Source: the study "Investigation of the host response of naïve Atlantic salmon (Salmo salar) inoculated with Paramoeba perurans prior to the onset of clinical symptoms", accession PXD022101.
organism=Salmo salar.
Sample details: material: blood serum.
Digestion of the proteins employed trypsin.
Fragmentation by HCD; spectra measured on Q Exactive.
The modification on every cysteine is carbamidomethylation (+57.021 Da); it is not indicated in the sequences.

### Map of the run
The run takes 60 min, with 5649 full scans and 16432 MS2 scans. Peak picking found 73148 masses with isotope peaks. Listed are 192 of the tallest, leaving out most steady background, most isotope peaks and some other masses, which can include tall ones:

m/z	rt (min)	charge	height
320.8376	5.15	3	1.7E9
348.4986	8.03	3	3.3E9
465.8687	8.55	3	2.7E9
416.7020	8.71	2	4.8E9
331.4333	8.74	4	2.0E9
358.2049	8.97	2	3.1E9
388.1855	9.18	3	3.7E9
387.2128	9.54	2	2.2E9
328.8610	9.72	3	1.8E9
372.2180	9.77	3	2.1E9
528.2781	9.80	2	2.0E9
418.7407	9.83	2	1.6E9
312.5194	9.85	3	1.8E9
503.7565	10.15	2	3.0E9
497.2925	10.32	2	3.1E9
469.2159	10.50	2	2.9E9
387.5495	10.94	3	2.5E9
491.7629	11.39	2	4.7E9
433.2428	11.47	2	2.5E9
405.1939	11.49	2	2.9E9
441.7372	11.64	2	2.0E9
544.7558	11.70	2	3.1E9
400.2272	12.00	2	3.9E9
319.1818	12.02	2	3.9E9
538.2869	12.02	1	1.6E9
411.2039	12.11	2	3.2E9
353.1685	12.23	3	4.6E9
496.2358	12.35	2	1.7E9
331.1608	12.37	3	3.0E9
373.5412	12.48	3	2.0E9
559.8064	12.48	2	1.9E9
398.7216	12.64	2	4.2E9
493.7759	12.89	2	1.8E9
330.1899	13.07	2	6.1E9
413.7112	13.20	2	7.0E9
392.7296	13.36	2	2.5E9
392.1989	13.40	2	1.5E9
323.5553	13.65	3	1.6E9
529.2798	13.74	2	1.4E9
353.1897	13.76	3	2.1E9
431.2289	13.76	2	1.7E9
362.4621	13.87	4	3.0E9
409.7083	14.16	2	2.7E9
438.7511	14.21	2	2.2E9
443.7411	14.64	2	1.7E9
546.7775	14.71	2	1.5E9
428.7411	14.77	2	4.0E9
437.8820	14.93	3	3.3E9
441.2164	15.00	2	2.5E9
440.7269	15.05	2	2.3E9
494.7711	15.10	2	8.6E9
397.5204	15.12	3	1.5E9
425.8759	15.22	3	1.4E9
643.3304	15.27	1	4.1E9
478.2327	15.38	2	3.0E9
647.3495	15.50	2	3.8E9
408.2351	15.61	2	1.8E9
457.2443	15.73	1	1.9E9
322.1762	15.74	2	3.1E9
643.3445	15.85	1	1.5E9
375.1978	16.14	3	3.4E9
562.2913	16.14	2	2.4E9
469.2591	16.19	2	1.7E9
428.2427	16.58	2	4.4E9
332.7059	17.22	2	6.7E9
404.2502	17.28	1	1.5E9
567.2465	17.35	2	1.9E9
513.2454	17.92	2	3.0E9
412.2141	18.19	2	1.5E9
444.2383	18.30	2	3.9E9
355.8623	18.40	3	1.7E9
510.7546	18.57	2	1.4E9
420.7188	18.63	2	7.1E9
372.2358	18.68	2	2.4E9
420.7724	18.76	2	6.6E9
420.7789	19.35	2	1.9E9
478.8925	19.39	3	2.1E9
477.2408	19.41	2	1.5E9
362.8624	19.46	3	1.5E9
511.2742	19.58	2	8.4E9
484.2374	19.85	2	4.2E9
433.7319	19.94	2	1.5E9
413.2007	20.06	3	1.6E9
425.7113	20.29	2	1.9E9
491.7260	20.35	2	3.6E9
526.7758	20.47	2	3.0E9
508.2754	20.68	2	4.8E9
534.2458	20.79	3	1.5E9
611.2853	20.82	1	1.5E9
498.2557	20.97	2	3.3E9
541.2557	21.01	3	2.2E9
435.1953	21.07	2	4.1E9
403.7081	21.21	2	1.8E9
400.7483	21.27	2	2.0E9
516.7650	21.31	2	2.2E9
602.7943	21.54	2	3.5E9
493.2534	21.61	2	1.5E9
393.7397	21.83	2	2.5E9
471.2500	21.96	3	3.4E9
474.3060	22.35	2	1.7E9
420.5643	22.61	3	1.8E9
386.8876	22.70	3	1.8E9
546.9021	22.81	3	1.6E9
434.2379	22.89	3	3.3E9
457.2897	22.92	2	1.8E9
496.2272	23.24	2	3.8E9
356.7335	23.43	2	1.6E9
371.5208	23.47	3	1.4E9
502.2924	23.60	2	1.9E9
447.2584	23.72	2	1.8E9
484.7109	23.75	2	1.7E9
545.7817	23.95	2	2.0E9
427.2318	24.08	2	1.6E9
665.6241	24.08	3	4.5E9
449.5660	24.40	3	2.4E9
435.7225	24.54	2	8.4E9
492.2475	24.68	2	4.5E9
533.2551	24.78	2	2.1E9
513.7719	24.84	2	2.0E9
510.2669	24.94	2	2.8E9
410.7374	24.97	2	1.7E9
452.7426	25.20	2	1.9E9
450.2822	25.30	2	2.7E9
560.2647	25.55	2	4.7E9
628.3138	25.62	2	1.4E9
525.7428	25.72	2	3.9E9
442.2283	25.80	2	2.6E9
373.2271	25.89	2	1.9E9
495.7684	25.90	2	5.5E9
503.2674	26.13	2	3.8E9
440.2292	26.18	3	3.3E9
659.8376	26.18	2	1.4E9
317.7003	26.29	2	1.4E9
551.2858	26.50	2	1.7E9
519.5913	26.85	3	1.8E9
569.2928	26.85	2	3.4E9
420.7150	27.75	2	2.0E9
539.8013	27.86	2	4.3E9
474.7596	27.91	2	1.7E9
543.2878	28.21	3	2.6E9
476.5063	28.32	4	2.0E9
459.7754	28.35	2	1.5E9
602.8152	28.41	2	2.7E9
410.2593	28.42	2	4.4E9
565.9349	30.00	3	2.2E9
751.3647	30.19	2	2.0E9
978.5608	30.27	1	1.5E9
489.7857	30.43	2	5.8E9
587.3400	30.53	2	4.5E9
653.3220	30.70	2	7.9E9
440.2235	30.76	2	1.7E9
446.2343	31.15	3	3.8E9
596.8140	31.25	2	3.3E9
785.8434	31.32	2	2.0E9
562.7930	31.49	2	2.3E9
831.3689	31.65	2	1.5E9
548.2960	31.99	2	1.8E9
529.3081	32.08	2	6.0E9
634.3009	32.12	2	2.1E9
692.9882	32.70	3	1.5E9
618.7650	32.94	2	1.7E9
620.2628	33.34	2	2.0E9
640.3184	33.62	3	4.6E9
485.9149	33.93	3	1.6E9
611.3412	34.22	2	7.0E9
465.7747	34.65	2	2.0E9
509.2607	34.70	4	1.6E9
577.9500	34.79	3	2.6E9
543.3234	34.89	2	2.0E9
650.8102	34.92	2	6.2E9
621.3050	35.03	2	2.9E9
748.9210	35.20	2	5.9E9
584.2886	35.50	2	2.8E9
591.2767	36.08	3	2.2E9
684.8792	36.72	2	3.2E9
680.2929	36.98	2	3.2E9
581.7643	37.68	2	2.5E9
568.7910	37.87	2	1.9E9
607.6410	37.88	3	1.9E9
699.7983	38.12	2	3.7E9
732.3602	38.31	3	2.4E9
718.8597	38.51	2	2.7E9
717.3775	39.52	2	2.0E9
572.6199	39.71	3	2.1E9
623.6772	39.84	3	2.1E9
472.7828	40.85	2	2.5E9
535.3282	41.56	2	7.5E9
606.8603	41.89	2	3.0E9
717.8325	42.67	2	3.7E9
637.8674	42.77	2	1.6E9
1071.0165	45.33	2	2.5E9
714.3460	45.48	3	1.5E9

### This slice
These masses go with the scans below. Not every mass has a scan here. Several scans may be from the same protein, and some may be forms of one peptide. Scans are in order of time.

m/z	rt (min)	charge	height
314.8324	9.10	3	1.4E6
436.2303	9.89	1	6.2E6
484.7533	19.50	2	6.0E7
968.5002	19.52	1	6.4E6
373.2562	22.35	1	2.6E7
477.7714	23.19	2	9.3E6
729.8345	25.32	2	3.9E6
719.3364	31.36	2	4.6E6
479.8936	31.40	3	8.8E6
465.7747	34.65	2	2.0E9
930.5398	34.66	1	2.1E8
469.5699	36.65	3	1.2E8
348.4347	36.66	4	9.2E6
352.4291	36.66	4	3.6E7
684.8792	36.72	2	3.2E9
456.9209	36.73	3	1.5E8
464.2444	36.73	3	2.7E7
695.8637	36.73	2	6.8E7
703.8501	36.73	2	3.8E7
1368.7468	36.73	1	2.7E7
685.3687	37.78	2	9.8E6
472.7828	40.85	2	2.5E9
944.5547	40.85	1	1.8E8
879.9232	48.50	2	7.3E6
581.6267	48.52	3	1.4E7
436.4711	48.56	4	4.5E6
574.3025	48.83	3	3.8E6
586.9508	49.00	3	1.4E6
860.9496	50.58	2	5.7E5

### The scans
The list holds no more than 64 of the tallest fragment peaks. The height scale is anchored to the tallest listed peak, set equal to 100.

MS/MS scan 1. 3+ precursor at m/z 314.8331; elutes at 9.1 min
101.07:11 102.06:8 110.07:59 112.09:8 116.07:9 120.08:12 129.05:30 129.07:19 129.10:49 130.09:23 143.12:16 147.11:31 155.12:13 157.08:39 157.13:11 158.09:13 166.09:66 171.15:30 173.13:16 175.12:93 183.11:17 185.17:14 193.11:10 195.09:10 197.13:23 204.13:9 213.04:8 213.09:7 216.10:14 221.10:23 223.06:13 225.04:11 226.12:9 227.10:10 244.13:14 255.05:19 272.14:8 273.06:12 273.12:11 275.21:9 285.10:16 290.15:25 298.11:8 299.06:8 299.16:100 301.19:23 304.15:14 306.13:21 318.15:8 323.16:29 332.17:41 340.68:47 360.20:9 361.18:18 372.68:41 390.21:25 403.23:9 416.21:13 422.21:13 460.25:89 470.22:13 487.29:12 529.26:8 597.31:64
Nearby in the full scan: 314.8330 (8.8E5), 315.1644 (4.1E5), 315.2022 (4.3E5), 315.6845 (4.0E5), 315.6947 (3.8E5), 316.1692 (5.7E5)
Interpretation: VVM(ox)HGLDR - high
Assigned peaks:
101.07 11 ?
102.06 8 ?
110.07 59 imm(H)
112.09 8 imm(R-NH3)
116.07 9 ?
120.08 12 ?
129.05 30 ?
129.07 19 ?
129.10 49 ?
130.09 23 ?
143.12 16 ?
147.11 31 ?
155.12 13 ?
157.08 39 ?
157.13 11 ?
158.09 13 y1-NH3
166.09 66 ?
171.15 30 a2
173.13 16 ?
175.12 93 y1
183.11 17 ?
185.17 14 ?
193.11 10 ?
195.09 10 ?
197.13 23 ?
204.13 9 ?
213.04 8 ?
213.09 7 ?
216.10 14 ?
221.10 23 ?
223.06 13 ?
225.04 11 ?
226.12 9 ?
227.10 10 ?
244.13 14 ?
255.05 19 ?
272.14 8 y2-H2O
273.06 12 ?
273.12 11 y2-NH3
275.21 9 ?
285.10 16 ?
290.15 25 y2
298.11 8 ?
299.06 8 ?
299.16 100 y5 2+
301.19 23 ?
304.15 14 ?
306.13 21 ?
318.15 8 ?
323.16 29 ?
332.17 41 ?
340.68 47 y6-CH4SO 2+
360.20 9 ?
361.18 18 ?
372.68 41 y6 2+
390.21 25 y7-CH4SO 2+
403.23 9 y3
416.21 13 ?
422.21 13 y7 2+
460.25 89 y4
470.22 13 ?
487.29 12 ?
529.26 8 ?
597.31 64 y5

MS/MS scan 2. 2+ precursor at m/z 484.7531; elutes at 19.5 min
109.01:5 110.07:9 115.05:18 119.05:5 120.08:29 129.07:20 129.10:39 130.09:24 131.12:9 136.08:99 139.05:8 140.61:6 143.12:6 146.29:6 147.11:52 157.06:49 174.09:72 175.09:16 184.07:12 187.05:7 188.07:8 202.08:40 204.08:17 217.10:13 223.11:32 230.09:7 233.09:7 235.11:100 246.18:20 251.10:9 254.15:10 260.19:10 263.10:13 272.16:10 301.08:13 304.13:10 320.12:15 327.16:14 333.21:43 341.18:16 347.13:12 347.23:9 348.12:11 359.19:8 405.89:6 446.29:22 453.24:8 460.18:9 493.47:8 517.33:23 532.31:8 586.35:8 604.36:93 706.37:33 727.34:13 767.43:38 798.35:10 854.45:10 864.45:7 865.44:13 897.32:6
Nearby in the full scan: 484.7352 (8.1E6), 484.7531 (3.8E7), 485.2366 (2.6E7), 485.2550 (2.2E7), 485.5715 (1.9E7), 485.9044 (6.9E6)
Interpretation: NSYSALSVK - fairly high
Assigned peaks:
109.01 5 ?
110.07 9 ?
115.05 18 ?
119.05 5 ?
120.08 29 ?
129.07 20 ?
129.10 39 y1-H2O
130.09 24 y1-NH3
131.12 9 ?
136.08 99 imm(Y)
139.05 8 ?
140.61 6 ?
143.12 6 ?
146.29 6 ?
147.11 52 y1
157.06 49 ?
174.09 72 a2
175.09 16 ?
184.07 12 b2-H2O
187.05 7 ?
188.07 8 ?
202.08 40 b2
204.08 17 ?
217.10 13 ?
223.11 32 internal-SY-CO
230.09 7 ?
233.09 7 internal-SY-H2O
235.11 100 ?
246.18 20 y2
251.10 9 internal-SY
254.15 10 internal-SAL-H2O
260.19 10 ?
263.10 13 ?
272.16 10 internal-SAL
301.08 13 ?
304.13 10 ?
320.12 15 ?
327.16 14 ?
333.21 43 y3
341.18 16 ?
347.13 12 b3-H2O
347.23 9 ?
348.12 11 b3-NH3
359.19 8 internal-SALS
405.89 6 ?
446.29 22 y4
453.24 8 ?
460.18 9 ?
493.47 8 ?
517.33 23 y5
532.31 8 ?
586.35 8 y6-H2O
604.36 93 y6
706.37 33 ?
727.34 13 ?
767.43 38 y7
798.35 10 ?
854.45 10 y8
864.45 7 ?
865.44 13 ?
897.32 6 ?

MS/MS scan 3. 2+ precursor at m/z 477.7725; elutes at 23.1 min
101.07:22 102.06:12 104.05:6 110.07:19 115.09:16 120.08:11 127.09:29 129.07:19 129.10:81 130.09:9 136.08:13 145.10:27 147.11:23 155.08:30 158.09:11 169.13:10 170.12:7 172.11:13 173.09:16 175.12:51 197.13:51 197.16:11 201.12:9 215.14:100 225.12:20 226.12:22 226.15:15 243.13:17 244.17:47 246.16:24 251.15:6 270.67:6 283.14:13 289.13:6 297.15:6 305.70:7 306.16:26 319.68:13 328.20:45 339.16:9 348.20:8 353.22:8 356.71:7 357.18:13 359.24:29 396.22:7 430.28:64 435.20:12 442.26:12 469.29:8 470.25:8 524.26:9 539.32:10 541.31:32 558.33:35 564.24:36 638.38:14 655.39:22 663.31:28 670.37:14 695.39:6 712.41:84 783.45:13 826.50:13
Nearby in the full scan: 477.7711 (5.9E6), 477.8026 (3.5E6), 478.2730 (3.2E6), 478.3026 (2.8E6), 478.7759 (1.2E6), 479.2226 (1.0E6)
Interpretation: EIGPQALAR - high
Assigned peaks:
101.07 22 imm(Q)
102.06 12 a1
104.05 6 ?
110.07 19 ?
115.09 16 ?
120.08 11 ?
127.09 29 internal-GP-CO
129.07 19 ?
129.10 81 ?
130.09 9 ?
136.08 13 ?
145.10 27 ?
147.11 23 ?
155.08 30 internal-GP
158.09 11 y1-NH3
169.13 10 ?
170.12 7 ?
172.11 13 ?
173.09 16 ?
175.12 51 y1
197.13 51 ?
197.16 11 ?
201.12 9 ?
215.14 100 a2
225.12 20 b2-H2O
226.12 22 internal-PQ
226.15 15 ?
243.13 17 b2
244.17 47 ?
246.16 24 y2
251.15 6 ?
270.67 6 ?
283.14 13 internal-GPQ
289.13 6 ?
297.15 6 internal-PQA
305.70 7 ?
306.16 26 ?
319.68 13 y6-NH3 2+
328.20 45 y6 2+
339.16 9 ?
348.20 8 y7-NH3 2+
353.22 8 ?
356.71 7 y7 2+
357.18 13 ?
359.24 29 y3
396.22 7 internal-IGPQ
430.28 64 y4
435.20 12 ?
442.26 12 ?
469.29 8 ?
470.25 8 ?
524.26 9 ?
539.32 10 ?
541.31 32 y5-NH3
558.33 35 y5
564.24 36 ?
638.38 14 ?
655.39 22 y6
663.31 28 ?
670.37 14 ?
695.39 6 y7-NH3
712.41 84 y7
783.45 13 ?
826.50 13 ?

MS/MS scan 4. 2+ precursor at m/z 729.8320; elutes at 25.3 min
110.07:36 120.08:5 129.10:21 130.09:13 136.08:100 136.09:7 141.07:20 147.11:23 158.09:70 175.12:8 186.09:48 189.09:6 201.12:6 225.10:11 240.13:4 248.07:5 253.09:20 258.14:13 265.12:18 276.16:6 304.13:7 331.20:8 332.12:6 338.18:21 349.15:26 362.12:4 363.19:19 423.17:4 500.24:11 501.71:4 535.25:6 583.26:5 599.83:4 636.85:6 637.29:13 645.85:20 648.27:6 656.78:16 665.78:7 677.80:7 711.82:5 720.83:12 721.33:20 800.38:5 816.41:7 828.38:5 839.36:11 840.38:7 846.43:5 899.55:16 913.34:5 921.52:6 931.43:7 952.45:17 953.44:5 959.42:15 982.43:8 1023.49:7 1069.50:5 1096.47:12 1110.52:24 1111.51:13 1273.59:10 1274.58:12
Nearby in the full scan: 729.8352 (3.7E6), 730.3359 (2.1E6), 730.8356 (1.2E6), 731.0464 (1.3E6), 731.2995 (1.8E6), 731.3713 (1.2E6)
Interpretation: not identified

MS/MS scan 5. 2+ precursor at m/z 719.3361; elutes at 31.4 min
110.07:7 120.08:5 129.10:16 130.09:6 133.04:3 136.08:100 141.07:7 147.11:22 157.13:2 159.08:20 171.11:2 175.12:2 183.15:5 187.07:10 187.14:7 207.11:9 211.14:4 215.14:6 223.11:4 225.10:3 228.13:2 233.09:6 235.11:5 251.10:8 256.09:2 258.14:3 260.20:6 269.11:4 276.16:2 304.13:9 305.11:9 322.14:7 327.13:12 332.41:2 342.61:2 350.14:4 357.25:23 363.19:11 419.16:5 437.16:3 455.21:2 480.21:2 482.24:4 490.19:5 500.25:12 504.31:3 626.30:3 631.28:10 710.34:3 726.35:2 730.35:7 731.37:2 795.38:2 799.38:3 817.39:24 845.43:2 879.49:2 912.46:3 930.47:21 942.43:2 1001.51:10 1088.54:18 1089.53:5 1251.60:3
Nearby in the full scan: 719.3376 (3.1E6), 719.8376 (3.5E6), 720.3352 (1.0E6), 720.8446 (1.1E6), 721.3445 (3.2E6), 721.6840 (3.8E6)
Interpretation: N(deam)AYSALSVMHSEK - high
Assigned peaks:
110.07 7 imm(H)
120.08 5 ?
129.10 16 y1-H2O
130.09 6 y1-NH3
133.04 3 ?
136.08 100 imm(Y)
141.07 7 ?
147.11 22 y1
157.13 2 ?
159.08 20 a2
171.11 2 ?
175.12 2 ?
183.15 5 ?
187.07 10 b2
187.14 7 ?
207.11 9 internal-AY-CO
211.14 4 ?
215.14 6 ?
223.11 4 internal-YS-CO
225.10 3 internal-HS
228.13 2 ?
233.09 6 internal-YS-H2O
235.11 5 internal-AY
251.10 8 internal-YS
256.09 2 ?
258.14 3 y2-H2O
260.20 6 ?
269.11 4 internal-MH
276.16 2 y2
304.13 9 ?
305.11 9 ?
322.14 7 a3
327.13 12 ?
332.41 2 ?
342.61 2 ?
350.14 4 b3
357.25 23 ?
363.19 11 y3
419.16 5 b4-H2O
437.16 3 b4
455.21 2 internal-SVMH
480.21 2 ?
482.24 4 y4-H2O
490.19 5 b5-H2O
500.25 12 y4
504.31 3 ?
626.30 3 y11 2+
631.28 10 y5
710.34 3 precursor-H2O 2+
726.35 2 ?
730.35 7 y6
731.37 2 ?
795.38 2 ?
799.38 3 y7-H2O
817.39 24 y7
845.43 2 ?
879.49 2 ?
912.46 3 y8-H2O
930.47 21 y8
942.43 2 ?
1001.51 10 y9
1088.54 18 y10
1089.53 5 ?
1251.60 3 y11

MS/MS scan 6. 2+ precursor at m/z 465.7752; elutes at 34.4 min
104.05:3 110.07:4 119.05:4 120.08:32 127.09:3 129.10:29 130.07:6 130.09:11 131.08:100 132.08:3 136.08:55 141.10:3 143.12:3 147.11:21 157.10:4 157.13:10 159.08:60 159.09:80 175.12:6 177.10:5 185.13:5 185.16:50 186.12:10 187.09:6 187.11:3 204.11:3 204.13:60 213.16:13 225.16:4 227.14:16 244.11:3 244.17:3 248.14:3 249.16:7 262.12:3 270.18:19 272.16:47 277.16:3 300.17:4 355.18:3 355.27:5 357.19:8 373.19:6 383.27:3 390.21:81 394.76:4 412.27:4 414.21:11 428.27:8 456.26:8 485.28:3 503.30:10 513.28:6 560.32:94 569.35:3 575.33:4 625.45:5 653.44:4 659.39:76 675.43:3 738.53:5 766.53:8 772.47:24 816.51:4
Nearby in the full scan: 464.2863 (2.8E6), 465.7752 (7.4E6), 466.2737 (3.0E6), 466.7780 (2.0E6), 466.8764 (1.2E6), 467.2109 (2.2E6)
Interpretation: SAIVGLWGK - high
Assigned peaks:
104.05 3 ?
110.07 4 ?
119.05 4 ?
120.08 32 ?
127.09 3 ?
129.10 29 y1-H2O
130.07 6 ?
130.09 11 y1-NH3
131.08 100 a2
132.08 3 ?
136.08 55 ?
141.10 3 ?
143.12 3 ?
147.11 21 y1
157.10 4 internal-VG
157.13 10 internal-AI-CO
159.08 60 b2
159.09 80 imm(W)
175.12 6 ?
177.10 5 ?
185.13 5 internal-AI
185.16 50 internal-IV-CO
186.12 10 y2-H2O
187.09 6 ?
187.11 3 y2-NH3
204.11 3 ?
204.13 60 y2
213.16 13 internal-IV
225.16 4 ?
227.14 16 ?
244.11 3 internal-WG
244.17 3 a3
248.14 3 ?
249.16 7 ?
262.12 3 ?
270.18 19 internal-IVG
272.16 47 b3
277.16 3 ?
300.17 4 internal-LW
355.18 3 ?
355.27 5 ?
357.19 8 internal-GLW
373.19 6 y3-NH3
383.27 3 internal-IVGL
390.21 81 y3
394.76 4 ?
412.27 4 ?
414.21 11 internal-GLWG
428.27 8 ?
456.26 8 internal-VGLW
485.28 3 ?
503.30 10 y4
513.28 6 ?
560.32 94 y5
569.35 3 ?
575.33 4 ?
625.45 5 ?
653.44 4 ?
659.39 76 y6
675.43 3 ?
738.53 5 ?
766.53 8 ?
772.47 24 y7
816.51 4 ?

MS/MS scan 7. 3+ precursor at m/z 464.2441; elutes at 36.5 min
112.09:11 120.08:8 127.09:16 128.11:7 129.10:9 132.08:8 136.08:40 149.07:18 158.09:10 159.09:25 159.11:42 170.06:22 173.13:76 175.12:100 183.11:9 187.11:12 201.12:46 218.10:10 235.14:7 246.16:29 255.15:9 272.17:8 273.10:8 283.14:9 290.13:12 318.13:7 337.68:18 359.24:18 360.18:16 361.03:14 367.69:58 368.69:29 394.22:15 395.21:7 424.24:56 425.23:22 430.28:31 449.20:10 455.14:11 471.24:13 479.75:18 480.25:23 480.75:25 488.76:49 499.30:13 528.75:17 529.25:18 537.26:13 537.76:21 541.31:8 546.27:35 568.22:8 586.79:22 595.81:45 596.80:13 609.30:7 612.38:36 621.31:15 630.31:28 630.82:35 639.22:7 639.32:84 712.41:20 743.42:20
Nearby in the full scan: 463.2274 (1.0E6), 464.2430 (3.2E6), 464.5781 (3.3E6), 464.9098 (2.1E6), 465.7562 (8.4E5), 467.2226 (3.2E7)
Against scan 3, the neutral mass is about 436.18 Da heavier. The peaks in common include that scan's y1, y2, y3, y4 and y7.
Interpretation: ISVDEIGPQALAR + a sodium ion in place of a proton (+21.982 Da) (site open) - fairly high
Assigned peaks:
112.09 11 imm(R-NH3)
120.08 8 ?
127.09 16 ?
128.11 7 ?
129.10 9 ?
132.08 8 ?
136.08 40 ?
149.07 18 ?
158.09 10 y1-NH3
159.09 25 ?
159.11 42 internal-SV-CO
170.06 22 ?
173.13 76 a2
175.12 100 y1
183.11 9 b2-H2O
187.11 12 internal-SV
201.12 46 b2
218.10 10 ?
235.14 7 ?
246.16 29 y2
255.15 9 ?
272.17 8 ?
273.10 8 ?
283.14 9 internal-GPQ
290.13 12 ?
318.13 7 ?
337.68 18 ?
359.24 18 y3
360.18 16 ?
361.03 14 ?
367.69 58 ?
368.69 29 ?
394.22 15 ?
395.21 7 ?
424.24 56 ?
425.23 22 ?
430.28 31 y4
449.20 10 ?
455.14 11 ?
471.24 13 ?
479.75 18 y9-H2O 2+
480.25 23 y9-NH3 2+
480.75 25 ?
488.76 49 y9 2+
499.30 13 ?
528.75 17 ?
529.25 18 ?
537.26 13 y10-H2O 2+
537.76 21 y10-NH3 2+
541.31 8 y5-NH3
546.27 35 y10 2+
568.22 8 ?
586.79 22 y11-H2O 2+
595.81 45 y11 2+
596.80 13 ?
609.30 7 ?
612.38 36 ?
621.31 15 ?
630.31 28 y12-H2O 2+
630.82 35 y12-NH3 2+
639.22 7 ?
639.32 84 y12 2+
712.41 20 y7
743.42 20 ?

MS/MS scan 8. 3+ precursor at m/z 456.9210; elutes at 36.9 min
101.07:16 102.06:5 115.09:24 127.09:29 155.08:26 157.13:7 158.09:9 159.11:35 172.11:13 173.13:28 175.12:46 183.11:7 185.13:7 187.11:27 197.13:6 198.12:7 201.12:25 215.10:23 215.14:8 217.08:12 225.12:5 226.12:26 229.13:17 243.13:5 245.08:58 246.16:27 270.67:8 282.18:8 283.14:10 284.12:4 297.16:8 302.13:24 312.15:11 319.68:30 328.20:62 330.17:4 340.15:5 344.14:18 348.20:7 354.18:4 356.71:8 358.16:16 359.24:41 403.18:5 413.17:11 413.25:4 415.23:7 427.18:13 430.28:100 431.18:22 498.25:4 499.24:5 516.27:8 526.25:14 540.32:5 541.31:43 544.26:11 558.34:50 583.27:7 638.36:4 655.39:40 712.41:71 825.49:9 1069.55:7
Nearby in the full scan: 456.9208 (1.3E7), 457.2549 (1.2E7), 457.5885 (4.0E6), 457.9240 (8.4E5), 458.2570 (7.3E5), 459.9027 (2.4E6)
Relative to scan 7, the neutral mass is about 21.97 Da lighter. Shared peaks include scan 7's b2, y1, y2, y3, y4 and y7.
Interpretation: ISVDEIGPQALAR - high
Assigned peaks:
101.07 16 imm(Q)
102.06 5 imm(E)
115.09 24 ?
127.09 29 internal-GP-CO
155.08 26 internal-GP
157.13 7 internal-AL-CO
158.09 9 y1-NH3
159.11 35 internal-SV-CO
172.11 13 ?
173.13 28 a2
175.12 46 y1
183.11 7 b2-H2O
185.13 7 internal-AL
187.11 27 internal-SV
197.13 6 ?
198.12 7 internal-PQ-CO
201.12 25 b2
215.10 23 internal-VD
215.14 8 internal-EI-CO
217.08 12 internal-DE-CO
225.12 5 internal-EI-H2O
226.12 26 internal-PQ
229.13 17 y2-NH3
243.13 5 internal-EI
245.08 58 internal-DE
246.16 27 y2
270.67 8 ?
282.18 8 b3-H2O
283.14 10 internal-GPQ
284.12 4 internal-SVD-H2O
297.16 8 internal-PQA
302.13 24 internal-SVD
312.15 11 ?
319.68 30 y6-NH3 2+
328.20 62 y6 2+
330.17 4 ?
340.15 5 internal-DEI-H2O
344.14 18 internal-VDE
348.20 7 y7-NH3 2+
354.18 4 internal-GPQA
356.71 8 y7 2+
358.16 16 internal-DEI
359.24 41 y3
403.18 5 ?
413.17 11 ?
413.25 4 y8 2+
415.23 7 ?
427.18 13 ?
430.28 100 y4
431.18 22 internal-SVDE
498.25 4 ?
499.24 5 ?
516.27 8 a5
526.25 14 b5-H2O
540.32 5 ?
541.31 43 y5-NH3
544.26 11 b5
558.34 50 y5
583.27 7 ?
638.36 4 y6-NH3
655.39 40 y6
712.41 71 y7
825.49 9 y8
1069.55 7 y10

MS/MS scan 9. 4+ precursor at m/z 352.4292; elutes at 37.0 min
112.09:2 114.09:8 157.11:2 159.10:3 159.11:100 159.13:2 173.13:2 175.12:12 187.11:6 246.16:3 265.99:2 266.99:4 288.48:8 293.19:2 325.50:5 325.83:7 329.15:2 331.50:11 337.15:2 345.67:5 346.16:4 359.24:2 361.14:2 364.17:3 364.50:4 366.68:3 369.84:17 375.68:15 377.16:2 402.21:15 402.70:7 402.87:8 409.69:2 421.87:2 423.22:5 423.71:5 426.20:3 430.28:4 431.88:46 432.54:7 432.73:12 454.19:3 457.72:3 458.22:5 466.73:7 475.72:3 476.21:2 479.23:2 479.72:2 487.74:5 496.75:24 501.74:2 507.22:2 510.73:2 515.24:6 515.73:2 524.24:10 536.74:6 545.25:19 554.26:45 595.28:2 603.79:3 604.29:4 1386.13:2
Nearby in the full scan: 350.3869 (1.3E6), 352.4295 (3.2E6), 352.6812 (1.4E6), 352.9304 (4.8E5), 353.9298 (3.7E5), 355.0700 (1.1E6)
Against scan 8, the neutral mass is about 37.95 Da heavier. Recurring here: that scan's y1, y2, y3 and y4.
Interpretation: ISVDEIGPQALAR with a calcium ion in place of two protons (+37.947 Da); the site is not settled - fairly high
Assigned peaks:
112.09 2 imm(R-NH3)
114.09 8 ?
157.11 2 y1-H2O
159.10 3 ?
159.11 100 ?
159.13 2 ?
173.13 2 a2
175.12 12 y1
187.11 6 ?
246.16 3 y2
265.99 2 ?
266.99 4 ?
288.48 8 ?
293.19 2 ?
325.50 5 ?
325.83 7 ?
329.15 2 ?
331.50 11 ?
337.15 2 ?
345.67 5 ?
346.16 4 ?
359.24 2 y3
361.14 2 ?
364.17 3 ?
364.50 4 ?
366.68 3 ?
369.84 17 ?
375.68 15 ?
377.16 2 ?
402.21 15 ?
402.70 7 ?
402.87 8 ?
409.69 2 ?
421.87 2 ?
423.22 5 ?
423.71 5 ?
426.20 3 ?
430.28 4 y4
431.88 46 ?
432.54 7 ?
432.73 12 ?
454.19 3 ?
457.72 3 ?
458.22 5 ?
466.73 7 ?
475.72 3 ?
476.21 2 ?
479.23 2 ?
479.72 2 ?
487.74 5 y9-H2O 2+
496.75 24 y9 2+
501.74 2 ?
507.22 2 ?
510.73 2 ?
515.24 6 ?
515.73 2 ?
524.24 10 ?
536.74 6 ?
545.25 19 y10-H2O 2+
554.26 45 y10 2+
595.28 2 y11-NH3 2+
603.79 3 y11 2+
604.29 4 y11 2+ 13C
1386.13 2 ?

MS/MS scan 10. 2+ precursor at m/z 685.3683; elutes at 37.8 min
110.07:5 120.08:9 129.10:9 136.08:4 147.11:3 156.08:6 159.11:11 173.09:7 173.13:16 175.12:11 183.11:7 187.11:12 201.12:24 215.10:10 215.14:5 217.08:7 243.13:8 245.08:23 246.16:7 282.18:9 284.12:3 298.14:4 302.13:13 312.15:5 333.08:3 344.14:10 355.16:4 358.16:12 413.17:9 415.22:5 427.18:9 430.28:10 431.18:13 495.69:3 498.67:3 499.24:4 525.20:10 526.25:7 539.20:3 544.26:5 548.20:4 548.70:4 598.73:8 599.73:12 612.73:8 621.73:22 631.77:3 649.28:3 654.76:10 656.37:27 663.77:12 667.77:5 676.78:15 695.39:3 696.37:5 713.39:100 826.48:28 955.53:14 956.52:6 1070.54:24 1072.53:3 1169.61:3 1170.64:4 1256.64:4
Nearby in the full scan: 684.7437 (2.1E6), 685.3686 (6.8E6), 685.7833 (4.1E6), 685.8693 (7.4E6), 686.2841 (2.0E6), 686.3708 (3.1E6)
Against scan 8, the neutral mass is about 0.98 Da heavier. Recurring here: scan 8's b2, b5, y1, y2 and y4. Moved by the same mass: that scan's y6 to 656.37, y7 to 713.39, y8 to 826.48, y10 to 1070.54.
Interpretation: ISVDEIGPQ(deam)ALAR - high
Assigned peaks:
110.07 5 ?
120.08 9 ?
129.10 9 ?
136.08 4 ?
147.11 3 ?
156.08 6 ?
159.11 11 internal-SV-CO
173.09 7 ?
173.13 16 a2
175.12 11 y1
183.11 7 b2-H2O
187.11 12 internal-SV
201.12 24 b2
215.10 10 internal-VD
215.14 5 internal-EI-CO
217.08 7 internal-DE-CO
243.13 8 internal-EI
245.08 23 internal-DE
246.16 7 y2
282.18 9 b3-H2O
284.12 3 internal-GPQ(deam)
298.14 4 internal-PQ(deam)A
302.13 13 internal-SVD
312.15 5 ?
333.08 3 ?
344.14 10 internal-VDE
355.16 4 internal-GPQ(deam)A
358.16 12 internal-DEI
413.17 9 ?
415.22 5 b4
427.18 9 ?
430.28 10 y4
431.18 13 internal-SVDE
495.69 3 ?
498.67 3 ?
499.24 4 ?
525.20 10 ?
526.25 7 b5-H2O
539.20 3 ?
544.26 5 b5
548.20 4 ?
548.70 4 ?
598.73 8 ?
599.73 12 ?
612.73 8 ?
621.73 22 ?
631.77 3 ?
649.28 3 ?
654.76 10 ?
656.37 27 y6
663.77 12 ?
667.77 5 ?
676.78 15 ?
695.39 3 ?
696.37 5 ?
713.39 100 y7
826.48 28 y8
955.53 14 y9
956.52 6 ?
1070.54 24 y10
1072.53 3 ?
1169.61 3 y11
1170.64 4 ?
1256.64 4 y12

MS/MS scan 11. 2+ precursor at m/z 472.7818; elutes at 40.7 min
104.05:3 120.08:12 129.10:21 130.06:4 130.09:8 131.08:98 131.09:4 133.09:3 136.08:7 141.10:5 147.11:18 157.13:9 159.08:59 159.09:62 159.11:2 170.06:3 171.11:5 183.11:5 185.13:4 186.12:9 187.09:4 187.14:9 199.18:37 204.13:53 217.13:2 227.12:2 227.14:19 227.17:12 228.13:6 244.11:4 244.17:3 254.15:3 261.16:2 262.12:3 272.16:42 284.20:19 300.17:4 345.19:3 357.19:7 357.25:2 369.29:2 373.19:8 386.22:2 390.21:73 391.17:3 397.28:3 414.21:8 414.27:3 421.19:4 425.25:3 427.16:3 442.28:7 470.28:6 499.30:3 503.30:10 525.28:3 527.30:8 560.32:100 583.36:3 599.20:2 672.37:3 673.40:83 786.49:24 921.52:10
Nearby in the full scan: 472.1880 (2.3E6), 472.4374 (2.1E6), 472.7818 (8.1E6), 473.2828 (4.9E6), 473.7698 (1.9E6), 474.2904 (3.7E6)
Interpretation: SAILGLWGK - high
Assigned peaks:
104.05 3 ?
120.08 12 ?
129.10 21 y1-H2O
130.06 4 ?
130.09 8 y1-NH3
131.08 98 a2
131.09 4 ?
133.09 3 ?
136.08 7 ?
141.10 5 ?
147.11 18 y1
157.13 9 internal-AI-CO
159.08 59 b2
159.09 62 imm(W)
159.11 2 ?
170.06 3 ?
171.11 5 internal-LG
183.11 5 ?
185.13 4 internal-AI
186.12 9 y2-H2O
187.09 4 ?
187.14 9 ?
199.18 37 internal-IL-CO
204.13 53 y2
217.13 2 ?
227.12 2 ?
227.14 19 ?
227.17 12 internal-IL
228.13 6 ?
244.11 4 internal-WG
244.17 3 a3
254.15 3 b3-H2O
261.16 2 ?
262.12 3 ?
272.16 42 b3
284.20 19 internal-ILG
300.17 4 internal-LW
345.19 3 ?
357.19 7 internal-GLW
357.25 2 ?
369.29 2 ?
373.19 8 y3-NH3
386.22 2 ?
390.21 73 y3
391.17 3 ?
397.28 3 internal-ILGL
414.21 8 internal-GLWG
414.27 3 ?
421.19 4 ?
425.25 3 ?
427.16 3 ?
442.28 7 ?
470.28 6 internal-LGLW
499.30 3 ?
503.30 10 y4
525.28 3 ?
527.30 8 ?
560.32 100 y5
583.36 3 ?
599.20 2 ?
672.37 3 ?
673.40 83 y6
786.49 24 y7
921.52 10 ?

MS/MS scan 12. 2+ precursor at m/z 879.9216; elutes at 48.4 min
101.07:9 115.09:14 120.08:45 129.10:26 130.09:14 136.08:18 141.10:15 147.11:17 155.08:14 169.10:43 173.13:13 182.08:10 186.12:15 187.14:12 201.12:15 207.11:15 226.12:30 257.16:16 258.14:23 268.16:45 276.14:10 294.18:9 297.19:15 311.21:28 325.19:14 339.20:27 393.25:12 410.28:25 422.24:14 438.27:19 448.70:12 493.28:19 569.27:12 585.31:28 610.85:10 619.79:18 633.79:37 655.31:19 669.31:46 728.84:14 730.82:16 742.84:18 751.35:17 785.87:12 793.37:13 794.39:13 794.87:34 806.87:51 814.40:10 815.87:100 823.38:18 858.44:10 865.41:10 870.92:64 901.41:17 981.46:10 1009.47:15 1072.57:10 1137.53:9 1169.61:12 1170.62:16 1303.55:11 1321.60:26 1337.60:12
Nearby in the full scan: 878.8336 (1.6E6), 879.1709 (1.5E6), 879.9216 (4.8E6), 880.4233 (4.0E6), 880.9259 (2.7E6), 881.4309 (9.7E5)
Interpretation: unassigned

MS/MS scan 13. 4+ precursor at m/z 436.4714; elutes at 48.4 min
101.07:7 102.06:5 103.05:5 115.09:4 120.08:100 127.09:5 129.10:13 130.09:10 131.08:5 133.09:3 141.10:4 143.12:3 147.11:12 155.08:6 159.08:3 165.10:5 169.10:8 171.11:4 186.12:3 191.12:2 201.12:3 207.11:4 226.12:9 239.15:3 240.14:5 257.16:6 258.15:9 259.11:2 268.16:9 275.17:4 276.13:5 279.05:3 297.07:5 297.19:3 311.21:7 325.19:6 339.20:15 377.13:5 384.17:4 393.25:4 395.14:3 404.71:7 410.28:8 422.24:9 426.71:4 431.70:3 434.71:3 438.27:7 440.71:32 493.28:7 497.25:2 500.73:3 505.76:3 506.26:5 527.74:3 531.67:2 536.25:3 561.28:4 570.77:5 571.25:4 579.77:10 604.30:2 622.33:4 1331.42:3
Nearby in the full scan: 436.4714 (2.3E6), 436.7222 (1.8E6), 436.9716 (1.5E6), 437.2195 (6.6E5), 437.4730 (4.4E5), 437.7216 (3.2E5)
Interpretation: LGPAVFSADIQEAFQK + a sodium ion in place of a proton (+21.982 Da) (site open) - fairly high
Assigned peaks:
101.07 7 imm(Q)
102.06 5 imm(E)
103.05 5 ?
115.09 4 ?
120.08 100 imm(F)
127.09 5 internal-GP-CO
129.10 13 y1-H2O
130.09 10 y1-NH3
131.08 5 internal-SA-CO
133.09 3 ?
141.10 4 internal-PA-CO
143.12 3 a2
147.11 12 y1
155.08 6 internal-GP
159.08 3 internal-SA
165.10 5 ?
169.10 8 internal-PA
171.11 4 b2
186.12 3 ?
191.12 2 ?
201.12 3 ?
207.11 4 ?
226.12 9 internal-GPA
239.15 3 ?
240.14 5 ?
257.16 6 y2-H2O
258.15 9 y2-NH3
259.11 2 ?
268.16 9 b3
275.17 4 y2
276.13 5 internal-FQ
279.05 3 ?
297.07 5 ?
297.19 3 ?
311.21 7 a4
325.19 6 internal-GPAV
339.20 15 b4
377.13 5 ?
384.17 4 ?
393.25 4 ?
395.14 3 ?
404.71 7 ?
410.28 8 a5
422.24 9 y3
426.71 4 ?
431.70 3 ?
434.71 3 ?
438.27 7 b5
440.71 32 ?
493.28 7 y4
497.25 2 ?
500.73 3 y8 2+
505.76 3 ?
506.26 5 ?
527.74 3 y9-NH3 2+
531.67 2 ?
536.25 3 y9 2+
561.28 4 ?
570.77 5 y10-H2O 2+
571.25 4 y10-NH3 2+
579.77 10 y10 2+
604.30 2 y5-H2O
622.33 4 y5
1331.42 3 ?

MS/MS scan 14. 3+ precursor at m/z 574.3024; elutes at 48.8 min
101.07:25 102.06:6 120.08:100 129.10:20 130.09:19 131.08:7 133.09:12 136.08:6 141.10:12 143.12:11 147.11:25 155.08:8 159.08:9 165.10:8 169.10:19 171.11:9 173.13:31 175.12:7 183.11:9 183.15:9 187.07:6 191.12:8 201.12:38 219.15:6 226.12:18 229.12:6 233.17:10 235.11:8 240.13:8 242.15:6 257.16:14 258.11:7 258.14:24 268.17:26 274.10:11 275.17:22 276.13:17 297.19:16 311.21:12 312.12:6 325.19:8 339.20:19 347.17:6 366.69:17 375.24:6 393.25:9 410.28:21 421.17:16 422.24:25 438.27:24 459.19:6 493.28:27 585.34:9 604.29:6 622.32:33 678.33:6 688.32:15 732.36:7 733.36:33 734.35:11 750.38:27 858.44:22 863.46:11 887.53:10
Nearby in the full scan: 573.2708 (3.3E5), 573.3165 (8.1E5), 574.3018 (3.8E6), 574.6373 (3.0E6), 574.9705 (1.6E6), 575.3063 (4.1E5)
Relative to scan 13, this peptide measures about 21.97 Da lighter. The peaks in common include that scan's b3, b4, b5, y1, y2, y3, y4 and y5.
Interpretation: LGPAVFSADIQEAFQK - high
Assigned peaks:
101.07 25 imm(Q)
102.06 6 imm(E)
120.08 100 imm(F)
129.10 20 y1-H2O
130.09 19 y1-NH3
131.08 7 internal-SA-CO
133.09 12 ?
136.08 6 ?
141.10 12 internal-PA-CO
143.12 11 a2
147.11 25 y1
155.08 8 internal-GP
159.08 9 internal-SA
165.10 8 ?
169.10 19 internal-PA
171.11 9 b2
173.13 31 ?
175.12 7 ?
183.11 9 ?
183.15 9 ?
187.07 6 internal-AD
191.12 8 ?
201.12 38 internal-DI-CO
219.15 6 ?
226.12 18 internal-GPA
229.12 6 internal-DI
233.17 10 ?
235.11 8 internal-FS
240.13 8 ?
242.15 6 internal-IQ
257.16 14 y2-H2O
258.11 7 internal-QE
258.14 24 y2-NH3
268.17 26 b3
274.10 11 internal-SAD
275.17 22 y2
276.13 17 internal-FQ
297.19 16 ?
311.21 12 a4
312.12 6 ?
325.19 8 internal-GPAV
339.20 19 b4
347.17 6 internal-AFQ
366.69 17 y6-H2O 2+
375.24 6 ?
393.25 9 ?
410.28 21 a5
421.17 16 internal-FSAD
422.24 25 y3
438.27 24 b5
459.19 6 ?
493.28 27 y4
585.34 9 b6
604.29 6 ?
622.32 33 y5
678.33 6 ?
688.32 15 ?
732.36 7 y6-H2O
733.36 33 y6-NH3
734.35 11 ?
750.38 27 y6
858.44 22 b9
863.46 11 y7
887.53 10 ?

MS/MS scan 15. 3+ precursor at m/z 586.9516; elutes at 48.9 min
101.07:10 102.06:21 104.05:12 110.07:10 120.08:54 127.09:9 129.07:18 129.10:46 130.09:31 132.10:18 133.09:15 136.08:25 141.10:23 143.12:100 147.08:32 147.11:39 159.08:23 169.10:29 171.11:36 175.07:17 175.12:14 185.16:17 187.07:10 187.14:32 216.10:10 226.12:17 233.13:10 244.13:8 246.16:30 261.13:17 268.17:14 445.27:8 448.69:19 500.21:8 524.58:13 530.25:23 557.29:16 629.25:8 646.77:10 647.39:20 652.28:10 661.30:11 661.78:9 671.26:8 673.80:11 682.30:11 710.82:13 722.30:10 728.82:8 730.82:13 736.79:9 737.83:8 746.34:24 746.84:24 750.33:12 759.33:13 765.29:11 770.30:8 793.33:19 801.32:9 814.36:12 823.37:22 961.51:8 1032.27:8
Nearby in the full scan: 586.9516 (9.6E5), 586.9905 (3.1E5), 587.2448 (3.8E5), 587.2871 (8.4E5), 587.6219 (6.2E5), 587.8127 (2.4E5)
Interpretation: LGPAVFSADIQEAFQK plus a calcium ion in place of two protons (+37.947 Da), site not determined - low
Assigned peaks:
101.07 10 imm(Q)
102.06 21 imm(E)
104.05 12 ?
110.07 10 ?
120.08 54 imm(F)
127.09 9 ?
129.07 18 ?
129.10 46 y1-H2O
130.09 31 y1-NH3
132.10 18 ?
133.09 15 ?
136.08 25 ?
141.10 23 ?
143.12 100 a2
147.08 32 ?
147.11 39 y1
159.08 23 ?
169.10 29 ?
171.11 36 b2
175.07 17 ?
175.12 14 ?
185.16 17 ?
187.07 10 ?
187.14 32 ?
216.10 10 ?
226.12 17 internal-GPA
233.13 10 ?
244.13 8 ?
246.16 30 ?
261.13 17 ?
268.17 14 b3
445.27 8 ?
448.69 19 ?
500.21 8 y8-NH3 2+
524.58 13 ?
530.25 23 y14 3+
557.29 16 ?
629.25 8 ?
646.77 10 ?
647.39 20 ?
652.28 10 y11-H2O 2+
661.30 11 y11 2+
661.78 9 ?
671.26 8 ?
673.80 11 ?
682.30 11 ?
710.82 13 y12 2+
722.30 10 ?
728.82 8 ?
730.82 13 ?
736.79 9 ?
737.83 8 y13-NH3 2+
746.34 24 y13 2+
746.84 24 y13 2+ 13C
750.33 12 ?
759.33 13 ?
765.29 11 ?
770.30 8 ?
793.33 19 ?
801.32 9 ?
814.36 12 ?
823.37 22 y15 2+
961.51 8 ?
1032.27 8 ?

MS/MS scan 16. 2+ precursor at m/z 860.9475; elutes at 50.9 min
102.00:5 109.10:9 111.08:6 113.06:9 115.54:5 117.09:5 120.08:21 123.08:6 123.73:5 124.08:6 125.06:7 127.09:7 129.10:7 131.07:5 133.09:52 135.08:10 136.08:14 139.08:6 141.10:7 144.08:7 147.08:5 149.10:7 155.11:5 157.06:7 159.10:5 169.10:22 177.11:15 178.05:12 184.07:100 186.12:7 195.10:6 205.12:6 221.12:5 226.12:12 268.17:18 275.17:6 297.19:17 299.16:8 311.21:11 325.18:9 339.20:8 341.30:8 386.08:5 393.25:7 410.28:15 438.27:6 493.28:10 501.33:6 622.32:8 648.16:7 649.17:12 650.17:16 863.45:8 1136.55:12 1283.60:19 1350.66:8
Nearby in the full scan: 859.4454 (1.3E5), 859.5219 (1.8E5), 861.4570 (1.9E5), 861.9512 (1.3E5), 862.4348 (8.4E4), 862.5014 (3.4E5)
Same neutral mass as scan 14, in a different charge state, but 2 min later. The peaks in common include that scan's b3, b4, b5, y2, y4, y5 and y7.
Interpretation: LGPAVFSADIQEAFQK - high
Assigned peaks:
102.00 5 ?
109.10 9 ?
111.08 6 ?
113.06 9 ?
115.54 5 ?
117.09 5 ?
120.08 21 imm(F)
123.08 6 ?
123.73 5 ?
124.08 6 ?
125.06 7 ?
127.09 7 ?
129.10 7 y1-H2O
131.07 5 ?
133.09 52 ?
135.08 10 ?
136.08 14 ?
139.08 6 ?
141.10 7 ?
144.08 7 ?
147.08 5 ?
149.10 7 ?
155.11 5 ?
157.06 7 ?
159.10 5 ?
169.10 22 ?
177.11 15 ?
178.05 12 ?
184.07 100 ?
186.12 7 ?
195.10 6 ?
205.12 6 ?
221.12 5 ?
226.12 12 ?
268.17 18 b3
275.17 6 y2
297.19 17 ?
299.16 8 ?
311.21 11 a4
325.18 9 ?
339.20 8 b4
341.30 8 ?
386.08 5 ?
393.25 7 ?
410.28 15 a5
438.27 6 b5
493.28 10 y4
501.33 6 ?
622.32 8 y5
648.16 7 ?
649.17 12 ?
650.17 16 ?
863.45 8 y7
1136.55 12 y10
1283.60 19 y11
1350.66 8 ?

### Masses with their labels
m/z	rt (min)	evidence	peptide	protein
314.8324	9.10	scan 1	VVM(ox)HGLDR	a variant or close relative of hbb
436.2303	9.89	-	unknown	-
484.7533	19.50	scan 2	NSYSALSVK	a variant or close relative of hbb
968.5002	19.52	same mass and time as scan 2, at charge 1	NSYSALSVK	a variant or close relative of hbb
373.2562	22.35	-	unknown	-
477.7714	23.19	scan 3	EIGPQALAR	hbb (or a close relative)
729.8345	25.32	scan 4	unknown	-
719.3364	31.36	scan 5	N(deam)AYSALSVMHSEK	a variant or close relative of hbb
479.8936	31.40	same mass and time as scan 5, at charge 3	N(deam)AYSALSVMHSEK	a variant or close relative of hbb
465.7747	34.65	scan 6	SAIVGLWGK	hbb (or a close relative)
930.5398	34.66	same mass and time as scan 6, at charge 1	SAIVGLWGK	hbb (or a close relative)
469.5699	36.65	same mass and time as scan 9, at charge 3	ISVDEIGPQALAR plus a calcium ion in place of two protons (+37.947 Da), site not determined	hbb (or a close relative)
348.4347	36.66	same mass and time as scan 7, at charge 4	ISVDEIGPQALAR with a sodium ion in place of a proton (+21.982 Da); the site is not settled	hbb (or a close relative)
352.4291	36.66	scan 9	ISVDEIGPQALAR with a calcium ion in place of two protons (+37.947 Da); the site is not settled	hbb (or a close relative)
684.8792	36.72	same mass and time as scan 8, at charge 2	ISVDEIGPQALAR	hbb (or a close relative)
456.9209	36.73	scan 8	ISVDEIGPQALAR	hbb (or a close relative)
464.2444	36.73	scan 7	ISVDEIGPQALAR plus a sodium ion in place of a proton (+21.982 Da), site not determined	hbb (or a close relative)
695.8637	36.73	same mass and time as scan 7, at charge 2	ISVDEIGPQALAR plus a sodium ion in place of a proton (+21.982 Da), site not determined	hbb (or a close relative)
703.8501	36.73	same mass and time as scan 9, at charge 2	ISVDEIGPQALAR and a calcium ion in place of two protons (+37.947 Da), position not fixed by the fragments	hbb (or a close relative)
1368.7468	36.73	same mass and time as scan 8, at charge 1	ISVDEIGPQALAR	hbb (or a close relative)
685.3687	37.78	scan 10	ISVDEIGPQ(deam)ALAR	hbb (or a close relative)
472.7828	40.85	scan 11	SAILGLWGK	a variant or close relative of hbb
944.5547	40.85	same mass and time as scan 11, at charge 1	SAILGLWGK	a variant or close relative of hbb
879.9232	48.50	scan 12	unknown	-
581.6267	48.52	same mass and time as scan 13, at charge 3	LGPAVFSADIQEAFQK with a sodium ion in place of a proton (+21.982 Da); the site is not settled	a variant or close relative of hbb
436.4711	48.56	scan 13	LGPAVFSADIQEAFQK plus a sodium ion in place of a proton (+21.982 Da), site not determined	a variant or close relative of hbb
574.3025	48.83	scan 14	LGPAVFSADIQEAFQK	a variant or close relative of hbb
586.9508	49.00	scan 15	LGPAVFSADIQEAFQK with a calcium ion in place of two protons (+37.947 Da); the site is not settled (only a guess)	a variant or close relative of hbb, if the peptide is right
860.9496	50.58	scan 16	LGPAVFSADIQEAFQK	a variant or close relative of hbb

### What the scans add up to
- Scans 1, 2, 3, 5, 6, 7, 8, 9, 10, 11, 13, 14 and 16: 8 peptides of Hemoglobin subunit beta (hbb, Q91473) or of its close relatives. Scan 15 may belong here too.